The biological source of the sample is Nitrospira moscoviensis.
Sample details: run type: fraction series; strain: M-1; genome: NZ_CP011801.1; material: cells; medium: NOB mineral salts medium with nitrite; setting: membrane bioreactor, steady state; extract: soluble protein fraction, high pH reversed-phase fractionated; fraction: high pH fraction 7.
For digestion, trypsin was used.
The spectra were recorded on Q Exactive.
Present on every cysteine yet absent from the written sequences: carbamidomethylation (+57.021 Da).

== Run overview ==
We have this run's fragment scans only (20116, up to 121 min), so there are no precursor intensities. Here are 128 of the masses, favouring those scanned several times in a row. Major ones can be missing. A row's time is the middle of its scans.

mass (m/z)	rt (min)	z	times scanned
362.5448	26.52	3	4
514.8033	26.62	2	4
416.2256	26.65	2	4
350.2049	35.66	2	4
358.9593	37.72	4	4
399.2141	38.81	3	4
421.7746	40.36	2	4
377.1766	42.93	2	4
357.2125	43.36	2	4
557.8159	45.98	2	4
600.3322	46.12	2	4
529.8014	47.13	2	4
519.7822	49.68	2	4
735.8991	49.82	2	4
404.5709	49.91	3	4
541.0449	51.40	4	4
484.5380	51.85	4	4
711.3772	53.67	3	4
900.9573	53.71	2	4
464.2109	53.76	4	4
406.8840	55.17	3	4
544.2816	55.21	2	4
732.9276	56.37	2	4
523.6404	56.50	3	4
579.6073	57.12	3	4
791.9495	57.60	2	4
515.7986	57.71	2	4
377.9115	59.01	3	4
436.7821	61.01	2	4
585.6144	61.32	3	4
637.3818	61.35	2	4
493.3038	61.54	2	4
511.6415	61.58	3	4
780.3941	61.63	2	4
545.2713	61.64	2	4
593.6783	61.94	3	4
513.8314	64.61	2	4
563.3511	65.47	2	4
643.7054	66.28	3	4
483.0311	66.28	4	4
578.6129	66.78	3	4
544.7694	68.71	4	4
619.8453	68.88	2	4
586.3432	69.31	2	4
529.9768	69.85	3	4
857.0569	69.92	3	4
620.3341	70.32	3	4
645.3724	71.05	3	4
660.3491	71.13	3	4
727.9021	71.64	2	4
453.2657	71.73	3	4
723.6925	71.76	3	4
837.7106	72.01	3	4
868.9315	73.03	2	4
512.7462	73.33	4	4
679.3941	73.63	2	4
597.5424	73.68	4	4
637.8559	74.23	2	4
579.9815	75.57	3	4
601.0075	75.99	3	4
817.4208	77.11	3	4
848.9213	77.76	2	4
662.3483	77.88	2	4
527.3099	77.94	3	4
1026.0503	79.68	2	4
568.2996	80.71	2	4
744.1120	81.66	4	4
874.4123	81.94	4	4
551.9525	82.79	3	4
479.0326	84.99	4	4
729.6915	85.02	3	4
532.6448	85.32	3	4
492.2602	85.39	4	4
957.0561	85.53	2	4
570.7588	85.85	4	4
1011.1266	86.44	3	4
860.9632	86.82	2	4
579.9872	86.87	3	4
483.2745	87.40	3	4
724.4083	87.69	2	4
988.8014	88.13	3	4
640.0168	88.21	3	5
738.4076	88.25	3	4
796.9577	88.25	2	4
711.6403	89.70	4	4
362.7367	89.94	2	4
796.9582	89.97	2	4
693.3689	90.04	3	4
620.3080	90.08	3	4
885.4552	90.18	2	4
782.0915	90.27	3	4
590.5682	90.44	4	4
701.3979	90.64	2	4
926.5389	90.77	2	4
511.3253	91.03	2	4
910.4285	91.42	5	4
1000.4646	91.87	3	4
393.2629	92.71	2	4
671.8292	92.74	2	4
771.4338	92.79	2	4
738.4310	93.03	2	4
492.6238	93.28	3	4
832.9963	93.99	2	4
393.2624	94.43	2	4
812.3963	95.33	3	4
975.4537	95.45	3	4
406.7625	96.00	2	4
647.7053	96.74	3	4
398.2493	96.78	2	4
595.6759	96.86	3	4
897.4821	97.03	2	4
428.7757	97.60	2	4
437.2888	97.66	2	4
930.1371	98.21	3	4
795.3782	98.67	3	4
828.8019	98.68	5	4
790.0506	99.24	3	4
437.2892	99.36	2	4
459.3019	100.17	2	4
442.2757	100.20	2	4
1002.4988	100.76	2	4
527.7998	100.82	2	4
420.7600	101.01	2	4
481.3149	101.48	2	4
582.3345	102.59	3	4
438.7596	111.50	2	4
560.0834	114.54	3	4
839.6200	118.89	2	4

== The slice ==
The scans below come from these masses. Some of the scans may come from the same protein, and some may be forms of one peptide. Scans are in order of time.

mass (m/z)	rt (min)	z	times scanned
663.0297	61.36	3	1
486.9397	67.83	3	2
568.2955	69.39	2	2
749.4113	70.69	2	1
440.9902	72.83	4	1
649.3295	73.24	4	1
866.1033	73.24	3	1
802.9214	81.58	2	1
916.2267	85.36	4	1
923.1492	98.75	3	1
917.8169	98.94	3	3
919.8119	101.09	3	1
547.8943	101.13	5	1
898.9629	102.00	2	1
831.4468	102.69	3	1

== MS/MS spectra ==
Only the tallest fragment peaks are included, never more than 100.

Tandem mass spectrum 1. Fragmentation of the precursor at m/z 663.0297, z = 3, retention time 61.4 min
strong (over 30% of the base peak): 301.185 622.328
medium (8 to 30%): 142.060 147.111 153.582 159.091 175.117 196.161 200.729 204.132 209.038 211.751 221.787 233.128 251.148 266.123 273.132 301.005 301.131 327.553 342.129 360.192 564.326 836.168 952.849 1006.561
Suggested sequence: HLTAAQPYVYLMLNKPK (90%)
Source protein: Pseudouridine synthase (rluB, A0A0K2G9Z3)
Interpreted peaks: 147.111 is y1, 251.148 is b2, 360.192 is b7 2+, 622.328 is b6, 1006.561 is y8

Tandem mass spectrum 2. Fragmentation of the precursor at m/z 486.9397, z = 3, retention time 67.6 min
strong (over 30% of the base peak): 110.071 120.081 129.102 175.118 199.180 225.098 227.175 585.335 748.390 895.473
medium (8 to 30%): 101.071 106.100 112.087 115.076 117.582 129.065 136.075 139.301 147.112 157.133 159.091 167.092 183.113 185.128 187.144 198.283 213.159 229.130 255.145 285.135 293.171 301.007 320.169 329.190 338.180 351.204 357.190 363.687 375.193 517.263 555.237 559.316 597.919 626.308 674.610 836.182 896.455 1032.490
Suggested sequence: LILSHFYPLAER (99%)
Source protein: Putative Ribonuclease Z (NITMOv2_0470, A0A0K2G7H4)
Interpreted peaks: 110.071 is Imm-H, 112.087 is Imm-R-NH3, 120.081 is Imm-F, 136.075 is Imm-Y, 157.133 is int LA-CO, 175.118 is y1, 185.128 is int LA, 199.180 is a2, 225.098 is int SH, 227.175 is b2, 285.135 is int HF, 293.171 is y5 2+, 320.169 is int LSH-H2O, 338.180 is int LSH, 357.190 is y3-H2O, 375.193 is y3, 585.335 is y5, 748.390 is y6, 895.473 is y7

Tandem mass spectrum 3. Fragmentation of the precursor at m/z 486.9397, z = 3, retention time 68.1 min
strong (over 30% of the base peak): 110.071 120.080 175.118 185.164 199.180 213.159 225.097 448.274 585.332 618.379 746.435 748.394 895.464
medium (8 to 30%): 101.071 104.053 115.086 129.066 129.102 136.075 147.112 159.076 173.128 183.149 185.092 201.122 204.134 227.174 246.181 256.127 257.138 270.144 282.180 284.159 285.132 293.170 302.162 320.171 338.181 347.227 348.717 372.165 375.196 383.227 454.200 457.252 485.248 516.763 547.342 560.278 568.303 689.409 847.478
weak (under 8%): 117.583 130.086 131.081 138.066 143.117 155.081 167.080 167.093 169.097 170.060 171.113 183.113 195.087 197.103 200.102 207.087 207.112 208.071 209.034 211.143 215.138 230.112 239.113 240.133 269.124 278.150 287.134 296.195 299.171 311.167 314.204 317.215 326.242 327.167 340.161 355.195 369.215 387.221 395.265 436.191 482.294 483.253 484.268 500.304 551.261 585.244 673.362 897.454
Same precursor as scan 2 and at about the same time. Recurring here: that scan's b2, y1, y3, y5, y5 2+, y6 and y7.
Suggested sequence: LILSHFYPLAER (99%)
Source protein: Putative Ribonuclease Z (NITMOv2_0470, A0A0K2G7H4)
Interpreted peaks: 110.071 is Imm-H, 120.080 is Imm-F, 136.075 is Imm-Y, 175.118 is y1, 199.180 is a2, 227.174 is b2, 282.180 is int PLA, 287.134 is y2-NH3, 293.170 is y5 2+, 296.195 is int ILS-H2O, 314.204 is int ILS, 320.171 is int LSH-H2O, 338.181 is int LSH, 372.165 is int SHF, 375.196 is y3, 485.248 is int LSHF, 516.763 is y8 2+, 560.278 is y9 2+, 568.303 is y5-NH3, 585.332 is y5, 673.362 is y11 2+, 748.394 is y6, 895.464 is y7
Likely interfering peptide: VLLSSLTGAAVTTVK [z=3] - 147.112 is y1, 213.159 is b2, 246.181 is y2, 326.242 is b3, 347.227 is y3, 448.274 is y4, 500.304 is b5, 547.342 is y5, 618.379 is y6, 746.435 is y8, 847.478 is y9

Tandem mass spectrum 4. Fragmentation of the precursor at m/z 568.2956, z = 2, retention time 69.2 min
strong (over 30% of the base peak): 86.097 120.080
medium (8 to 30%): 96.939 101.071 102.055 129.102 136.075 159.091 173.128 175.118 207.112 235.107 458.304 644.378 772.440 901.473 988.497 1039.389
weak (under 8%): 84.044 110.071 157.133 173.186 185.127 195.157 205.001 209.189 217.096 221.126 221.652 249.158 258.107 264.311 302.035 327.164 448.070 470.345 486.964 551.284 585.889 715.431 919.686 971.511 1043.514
Suggested sequence: FSEGAWGILR (99%)
Source protein: a variant or close relative of Plastocyanin-like domain-containing protein (NITMOv2_3660, A0A0K2GHG0)
Interpreted peaks: 84.044 is Imm-E-H2O, 86.097 is Imm-L/I, 102.055 is Imm-E, 120.080 is Imm-F, 159.091 is Imm-W, 175.118 is y1, 207.112 is a2, 217.096 is b2-H2O, 235.107 is b2, 258.107 is int EGA, 458.304 is y4, 644.378 is y5, 715.431 is y6, 772.440 is y7, 901.473 is y8, 988.497 is y9

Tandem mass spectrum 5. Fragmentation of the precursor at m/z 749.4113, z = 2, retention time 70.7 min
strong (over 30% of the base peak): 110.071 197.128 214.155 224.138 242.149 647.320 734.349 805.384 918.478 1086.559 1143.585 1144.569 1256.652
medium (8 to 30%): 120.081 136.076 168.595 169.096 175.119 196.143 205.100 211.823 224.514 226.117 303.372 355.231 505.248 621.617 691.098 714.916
Suggested sequence: QLIGPALASAACLGR (99%)
Source protein: Maltokinase (NITMOv2_3869, A0A0K2GH40)
Interpreted peaks: 169.096 is int PA, 175.119 is y1, 214.155 is a2, 224.138 is b2-H2O, 226.117 is int GPA, 242.149 is b2, 355.231 is b3, 505.248 is y4, 647.320 is y6, 734.349 is y7, 805.384 is y8, 918.478 is y9, 1086.559 is y11, 1143.585 is y12, 1256.652 is y13

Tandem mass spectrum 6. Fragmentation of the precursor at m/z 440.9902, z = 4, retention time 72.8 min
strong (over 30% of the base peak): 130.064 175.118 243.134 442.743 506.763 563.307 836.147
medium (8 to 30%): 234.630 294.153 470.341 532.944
Suggested sequence: VHGIASALELFYERR (90%)
Source protein: J domain-containing protein (NITMOv2_1030, A0A0K2G918)
Interpreted peaks: 175.118 is y1, 243.134 is int LE, 294.153 is b3, 506.763 is y7 2+, 563.307 is y8 2+

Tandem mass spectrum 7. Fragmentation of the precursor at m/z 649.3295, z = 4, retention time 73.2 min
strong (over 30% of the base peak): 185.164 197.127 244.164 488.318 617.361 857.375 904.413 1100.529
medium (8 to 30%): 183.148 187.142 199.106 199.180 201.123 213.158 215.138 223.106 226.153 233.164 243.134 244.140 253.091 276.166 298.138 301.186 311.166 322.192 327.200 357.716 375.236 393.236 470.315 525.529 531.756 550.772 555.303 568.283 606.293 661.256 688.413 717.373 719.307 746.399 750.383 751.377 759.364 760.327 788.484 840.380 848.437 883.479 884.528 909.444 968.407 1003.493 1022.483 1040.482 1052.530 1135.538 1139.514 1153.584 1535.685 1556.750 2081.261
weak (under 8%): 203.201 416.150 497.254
Suggested sequence: VTWPHGGFGTIVIEPVGSTYHDPK (90%)
Source protein: a variant or close relative of Plastocyanin-like domain-containing protein (NITMOv2_3660, A0A0K2GHG0)
Interpreted peaks: 201.123 is b2, 226.153 is y2-H2O, 244.164 is y2, 311.166 is b5 2+, 550.772 is y10 2+, 568.283 is b11-H2O 2+, 606.293 is y11-H2O 2+, 848.437 is y16-NH3 2+, 904.413 is y8, 1003.493 is y9, 1022.483 is b10-H2O, 1040.482 is b10, 1100.529 is y10, 1153.584 is b11

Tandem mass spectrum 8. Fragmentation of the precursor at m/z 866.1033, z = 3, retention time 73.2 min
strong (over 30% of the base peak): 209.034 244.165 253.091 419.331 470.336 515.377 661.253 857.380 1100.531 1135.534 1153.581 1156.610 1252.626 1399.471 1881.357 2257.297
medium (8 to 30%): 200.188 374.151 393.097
Suggested sequence: VTWPHGGFGTIVIEPVGSTYHDPK selected as M+2 (60%)
Source protein: a variant or close relative of Plastocyanin-like domain-containing protein (NITMOv2_3660, A0A0K2GHG0), if the peptide is right
Interpreted peaks: 244.165 is y2, 1100.531 is y10, 1153.581 is b11, 1252.626 is b12

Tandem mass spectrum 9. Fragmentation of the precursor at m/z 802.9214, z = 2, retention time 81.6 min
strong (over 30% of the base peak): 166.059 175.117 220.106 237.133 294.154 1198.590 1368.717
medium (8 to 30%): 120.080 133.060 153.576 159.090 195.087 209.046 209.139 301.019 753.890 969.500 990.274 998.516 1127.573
Suggested sequence: VHGIASALELFYER (90%)
Source protein: J domain-containing protein (NITMOv2_1030, A0A0K2G918)
Interpreted peaks: 120.080 is Imm-F, 175.117 is y1, 195.087 is int HG, 209.139 is a2, 237.133 is b2, 294.154 is b3, 969.500 is y7, 1127.573 is y9, 1198.590 is y10, 1368.717 is y12

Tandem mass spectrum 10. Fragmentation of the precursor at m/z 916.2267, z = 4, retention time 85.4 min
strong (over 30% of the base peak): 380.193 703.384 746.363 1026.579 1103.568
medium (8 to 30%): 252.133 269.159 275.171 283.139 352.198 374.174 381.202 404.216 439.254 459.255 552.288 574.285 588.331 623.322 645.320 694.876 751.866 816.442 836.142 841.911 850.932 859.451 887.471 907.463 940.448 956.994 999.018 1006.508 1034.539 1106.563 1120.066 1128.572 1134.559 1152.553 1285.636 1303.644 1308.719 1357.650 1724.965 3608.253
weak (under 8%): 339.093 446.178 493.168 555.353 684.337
Suggested sequence: ELMVQVHDTVPHTVNIVTAGNPPGQPIEVALEAGK selected as M+1 (90%)
Source protein: Plastocyanin-like domain-containing protein (NITMOv2_3660, A0A0K2GHG0)
Interpreted peaks: 252.133 is int PPG, 275.171 is y3, 283.139 is int PGQ, 374.174 is b3, 380.193 is int PPGQ, 404.216 is y4, 439.254 is int PIEV, 588.331 is y6, 694.876 is y14-NH3 2+, 703.384 is y14 2+, 816.442 is y8, 841.911 is b15-H2O 2+, 850.932 is b15 2+, 907.463 is b16 2+, 956.994 is b17 2+, 999.018 is b18-NH3 2+, 1026.579 is y10, 1034.539 is b19-NH3 2+, 1120.066 is b21-NH3 2+, 1128.572 is b21 2+, 1134.559 is b10-H2O, 1152.553 is b10, 1308.719 is y13

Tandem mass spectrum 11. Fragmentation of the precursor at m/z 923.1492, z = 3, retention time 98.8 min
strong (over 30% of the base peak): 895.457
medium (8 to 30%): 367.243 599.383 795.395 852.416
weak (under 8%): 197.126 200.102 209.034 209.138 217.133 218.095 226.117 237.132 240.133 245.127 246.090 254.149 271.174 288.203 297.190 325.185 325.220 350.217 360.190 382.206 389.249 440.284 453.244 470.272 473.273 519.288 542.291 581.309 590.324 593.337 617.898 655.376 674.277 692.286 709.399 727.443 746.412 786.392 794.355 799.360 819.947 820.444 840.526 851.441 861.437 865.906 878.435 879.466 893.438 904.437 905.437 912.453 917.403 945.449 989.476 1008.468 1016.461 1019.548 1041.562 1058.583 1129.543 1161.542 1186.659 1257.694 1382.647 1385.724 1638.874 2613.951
Suggested sequence: DKEGFDPGAVIPGVQAQW[Dioxidation]IQPLTIR (90%)
Source protein: Plastocyanin-like domain-containing protein (NITMOv2_3660, A0A0K2GHG0)
Interpreted peaks: 226.117 is b2-H2O, 254.149 is int PGV, 271.174 is y2-NH3, 288.203 is y2, 325.185 is int PGAV, 382.206 is int PGVQ, 389.249 is y3, 453.244 is int PGVQA, 599.383 is y5, 674.277 is b6-H2O, 692.286 is b6, 727.443 is y6, 819.947 is y14 2+, 820.444 is y14 2+ iso1, 840.526 is y7, 917.403 is b9, 1016.461 is b10, 1041.562 is y8-NH3, 1058.583 is y8, 1129.543 is b11, 1186.659 is y9, 1257.694 is y10, 1638.874 is y14

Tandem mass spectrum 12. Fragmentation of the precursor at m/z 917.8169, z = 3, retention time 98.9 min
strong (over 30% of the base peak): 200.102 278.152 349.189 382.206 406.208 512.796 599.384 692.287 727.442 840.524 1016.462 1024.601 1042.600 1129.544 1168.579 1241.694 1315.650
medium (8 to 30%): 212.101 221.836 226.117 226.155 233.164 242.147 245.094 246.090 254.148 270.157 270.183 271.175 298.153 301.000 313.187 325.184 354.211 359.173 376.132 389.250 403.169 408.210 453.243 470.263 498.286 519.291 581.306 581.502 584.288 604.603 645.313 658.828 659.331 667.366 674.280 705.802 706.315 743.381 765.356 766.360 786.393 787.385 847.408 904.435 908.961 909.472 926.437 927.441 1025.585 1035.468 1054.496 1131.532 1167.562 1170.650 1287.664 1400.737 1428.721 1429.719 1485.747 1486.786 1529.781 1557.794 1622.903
Suggested sequence: DKEGFDPGAVIPGVQAQW[Oxidation]IQPLTIR (40%)
Source protein: Plastocyanin-like domain-containing protein (NITMOv2_3660, A0A0K2GHG0), if the peptide is right
Interpreted peaks: 226.117 is b2-H2O, 254.148 is int PGV, 271.175 is y2-NH3, 325.184 is int PGAV, 382.206 is int PGVQ, 389.250 is y3, 453.243 is int PGVQA, 512.796 is y8-H2O 2+, 599.384 is y5, 674.280 is b6-H2O, 692.287 is b6, 727.442 is y6, 840.524 is y7, 1016.462 is b10, 1042.600 is y8, 1129.544 is b11, 1170.650 is y9, 1241.694 is y10, 1622.903 is y14

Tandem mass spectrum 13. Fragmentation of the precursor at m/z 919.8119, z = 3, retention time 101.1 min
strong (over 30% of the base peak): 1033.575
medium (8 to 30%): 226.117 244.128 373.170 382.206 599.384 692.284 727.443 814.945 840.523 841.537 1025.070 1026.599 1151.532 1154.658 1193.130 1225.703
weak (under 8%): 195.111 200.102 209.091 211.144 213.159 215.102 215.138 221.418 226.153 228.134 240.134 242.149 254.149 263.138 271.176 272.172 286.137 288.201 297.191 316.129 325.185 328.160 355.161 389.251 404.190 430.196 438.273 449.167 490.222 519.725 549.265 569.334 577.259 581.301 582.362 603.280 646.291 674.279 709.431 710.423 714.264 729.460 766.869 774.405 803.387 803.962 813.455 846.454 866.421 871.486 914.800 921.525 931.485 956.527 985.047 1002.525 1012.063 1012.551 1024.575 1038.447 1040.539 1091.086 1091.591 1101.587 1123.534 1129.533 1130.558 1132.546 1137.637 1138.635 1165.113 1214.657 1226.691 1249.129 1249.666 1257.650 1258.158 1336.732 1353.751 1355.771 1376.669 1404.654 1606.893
Suggested sequence: no confident match

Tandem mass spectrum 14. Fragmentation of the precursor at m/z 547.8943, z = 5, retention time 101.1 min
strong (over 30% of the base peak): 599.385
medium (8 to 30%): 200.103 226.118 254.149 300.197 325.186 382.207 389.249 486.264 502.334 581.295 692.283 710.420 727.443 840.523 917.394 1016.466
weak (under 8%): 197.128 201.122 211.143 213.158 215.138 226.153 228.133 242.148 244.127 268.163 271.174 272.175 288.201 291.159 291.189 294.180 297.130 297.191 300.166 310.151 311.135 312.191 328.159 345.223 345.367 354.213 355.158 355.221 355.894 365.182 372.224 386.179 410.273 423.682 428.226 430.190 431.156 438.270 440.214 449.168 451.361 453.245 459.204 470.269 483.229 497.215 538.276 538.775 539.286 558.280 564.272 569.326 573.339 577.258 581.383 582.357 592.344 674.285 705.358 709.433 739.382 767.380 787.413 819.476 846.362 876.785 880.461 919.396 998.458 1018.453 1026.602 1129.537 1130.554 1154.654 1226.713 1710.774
Relative to scan 11, the neutral mass is about 31.99 Da lighter. The peaks in common include that scan's b9, b10, b11, y2, y3, y5, y6 and y7. Shifted by that mass: that scan's y8 to 1026.602, y9 to 1154.654.
Suggested sequence: DKEGFDPGAVIPGVQAQWIQPLTIR (99%)
Source protein: Plastocyanin-like domain-containing protein (NITMOv2_3660, A0A0K2GHG0)
Interpreted peaks: 197.128 is int LT-H2O, 200.103 is int QA, 211.143 is int IP, 213.158 is int VI, 215.138 is int LT, 226.118 is b2-H2O, 228.133 is int VQ, 242.148 is int IQ, 244.127 is b2, 254.149 is int PGV, 268.163 is int IPG, 271.174 is y2-NH3, 288.201 is y2, 291.189 is y5-H2O 2+, 294.180 is int PLT-H2O, 300.197 is y5 2+, 312.191 is int PLT, 325.186 is int PGAV, 328.159 is int QAQ, 355.158 is b3-H2O, 355.221 is y6-H2O 2+, 372.224 is y3-NH3, 382.207 is int PGVQ, 386.179 is int AQW, 389.249 is y3, 423.682 is b8 2+, 428.226 is int QWI, 430.190 is b4, 438.270 is int PGAVI, 453.245 is int PGVQA, 459.204 is b9 2+, 502.334 is y4, 569.326 is y9-NH3 2+, 577.258 is b5, 582.357 is y5-NH3, 599.385 is y5, 692.283 is b6, 709.433 is y6-H2O, 710.420 is y6-NH3, 727.443 is y6, 840.523 is y7, 846.362 is b8, 917.394 is b9, 998.458 is b10-H2O, 1016.466 is b10, 1026.602 is y8, 1129.537 is b11, 1154.654 is y9

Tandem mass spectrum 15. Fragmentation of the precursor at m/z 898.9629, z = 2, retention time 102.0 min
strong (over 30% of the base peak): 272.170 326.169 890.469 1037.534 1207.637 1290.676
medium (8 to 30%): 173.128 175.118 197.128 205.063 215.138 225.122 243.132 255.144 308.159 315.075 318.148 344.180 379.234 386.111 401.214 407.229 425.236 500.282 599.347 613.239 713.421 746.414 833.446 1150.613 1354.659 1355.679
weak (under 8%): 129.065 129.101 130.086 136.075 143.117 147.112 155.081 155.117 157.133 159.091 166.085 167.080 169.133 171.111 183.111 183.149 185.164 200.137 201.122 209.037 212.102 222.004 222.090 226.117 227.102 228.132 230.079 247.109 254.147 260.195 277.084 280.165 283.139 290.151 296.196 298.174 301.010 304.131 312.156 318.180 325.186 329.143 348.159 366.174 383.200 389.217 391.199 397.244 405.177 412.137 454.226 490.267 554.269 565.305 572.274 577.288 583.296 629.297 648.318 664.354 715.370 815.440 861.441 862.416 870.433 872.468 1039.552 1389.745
Suggested sequence: ELTVM[Oxidation]GLFGSFVVEPR (99%)
Source protein: Plastocyanin-like domain-containing protein (NITMOv2_3660, A0A0K2GHG0)
Interpreted peaks: 143.117 is int GL-CO, 171.111 is int GL, 173.128 is int TV-CO, 175.118 is y1, 183.111 is int TV-H2O, 201.122 is int TV, 205.063 is int M[Oxidation]G, 215.138 is a2, 225.122 is b2-H2O, 227.102 is int EP, 243.132 is b2, 247.109 is int VM[Oxidation], 255.144 is y2-NH3, 272.170 is y2, 304.131 is int VM[Oxidation]G, 318.148 is int M[Oxidation]GL, 318.180 is int GLF, 326.169 is b3-H2O, 344.180 is b3, 348.159 is int TVM[Oxidation], 383.200 is y3-H2O, 401.214 is y3, 405.177 is int TVM[Oxidation]G, 425.236 is b4-H2O, 500.282 is y4, 572.274 is b5-H2O, 599.347 is y5, 629.297 is b6-H2O, 746.414 is y6, 815.440 is y7-H2O, 833.446 is y7, 872.468 is y8-H2O, 890.469 is y8, 1037.534 is y9, 1150.613 is y10, 1207.637 is y11, 1290.676 is y12-CH4SO, 1354.659 is y12, 1389.745 is y13-CH4SO

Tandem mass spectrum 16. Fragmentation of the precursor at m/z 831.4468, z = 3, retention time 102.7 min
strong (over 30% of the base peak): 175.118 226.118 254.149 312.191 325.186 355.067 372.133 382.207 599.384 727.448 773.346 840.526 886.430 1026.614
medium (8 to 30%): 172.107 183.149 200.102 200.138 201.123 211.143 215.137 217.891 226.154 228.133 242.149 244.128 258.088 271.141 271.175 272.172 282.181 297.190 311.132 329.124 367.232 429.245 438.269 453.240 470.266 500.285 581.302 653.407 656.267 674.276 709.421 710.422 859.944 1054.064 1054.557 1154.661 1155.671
Compared with scan 14, the neutral mass is about 243.12 Da lighter. Recurring here: scan 14's y5, y6, y7, y8 and y9. Shifted by that mass: that scan's b9 to 674.276 (b7 here), b10 to 773.346 (b8 here), b11 to 886.430 (b9 here).
Suggested sequence: EGFDPGAVIPGVQAQWIQPLTIR (90%)
Source protein: Plastocyanin-like domain-containing protein (NITMOv2_3660, A0A0K2GHG0)
Interpreted peaks: 172.107 is int QA-CO, 175.118 is y1, 183.149 is int IP-CO, 200.102 is int QA, 200.138 is int VQ-CO, 211.143 is int IP, 215.137 is int LT, 226.118 is int QP, 228.133 is int VQ, 242.149 is int IQ, 254.149 is int PGV, 271.175 is y2-NH3, 312.191 is int PLT, 325.186 is int PGAV, 367.232 is int VIPG, 382.207 is int PGVQ, 438.269 is int PGAVI, 581.302 is int PGVQAQ, 599.384 is y5, 656.267 is b7-H2O, 674.276 is b7, 710.422 is y6-NH3, 727.448 is y6, 773.346 is b8, 840.526 is y7, 886.430 is b9, 1026.614 is y8, 1154.661 is y9, 1155.671 is y9 iso1

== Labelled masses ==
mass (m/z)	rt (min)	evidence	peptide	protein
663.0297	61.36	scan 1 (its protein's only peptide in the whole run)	HLTAAQPYVYLMLNKPK	rluB (rests on one peptide)
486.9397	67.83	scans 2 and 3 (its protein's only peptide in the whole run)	LILSHFYPLAER	Putative Ribonuclease Z (A0A0K2G7H4) (rests on one peptide)
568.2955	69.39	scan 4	FSEGAWGILR	a variant or close relative of Plastocyanin-like domain-containing protein (A0A0K2GHG0)
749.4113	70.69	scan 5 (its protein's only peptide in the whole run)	QLIGPALASAACLGR	Maltokinase (A0A0K2GH40) (rests on one peptide)
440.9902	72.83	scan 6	VHGIASALELFYERR	J domain-containing protein (A0A0K2G918)
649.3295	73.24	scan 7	VTWPHGGFGTIVIEPVGSTYHDPK	a variant or close relative of Plastocyanin-like domain-containing protein (A0A0K2GHG0)
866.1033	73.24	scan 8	VTWPHGGFGTIVIEPVGSTYHDPK selected as M+2 (uncertain)	a variant or close relative of Plastocyanin-like domain-containing protein (A0A0K2GHG0), if the peptide is right
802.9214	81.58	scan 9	VHGIASALELFYER	J domain-containing protein (A0A0K2G918)
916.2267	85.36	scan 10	ELMVQVHDTVPHTVNIVTAGNPPGQPIEVALEAGK selected as M+1	Plastocyanin-like domain-containing protein (A0A0K2GHG0)
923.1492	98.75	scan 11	DKEGFDPGAVIPGVQAQW[Dioxidation]IQPLTIR	Plastocyanin-like domain-containing protein (A0A0K2GHG0)
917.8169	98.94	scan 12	DKEGFDPGAVIPGVQAQW[Oxidation]IQPLTIR (only a guess)	Plastocyanin-like domain-containing protein (A0A0K2GHG0), if the peptide is right
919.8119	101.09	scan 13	unknown	-
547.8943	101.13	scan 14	DKEGFDPGAVIPGVQAQWIQPLTIR	Plastocyanin-like domain-containing protein (A0A0K2GHG0)
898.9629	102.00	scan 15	ELTVM[Oxidation]GLFGSFVVEPR	Plastocyanin-like domain-containing protein (A0A0K2GHG0)
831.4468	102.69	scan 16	EGFDPGAVIPGVQAQWIQPLTIR	Plastocyanin-like domain-containing protein (A0A0K2GHG0)

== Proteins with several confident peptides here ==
- Scans 4, 7, 10, 11, 14, 15 and 16: 6 peptides of Plastocyanin-like domain-containing protein (NITMOv2_3660, A0A0K2GHG0) or of its close relatives. Scans 8 and 12 may belong here too.
- Scans 6 and 9: 2 peptides of J domain-containing protein (NITMOv2_1030, A0A0K2G918). These scans cover residues 198-212 of its 212 residues.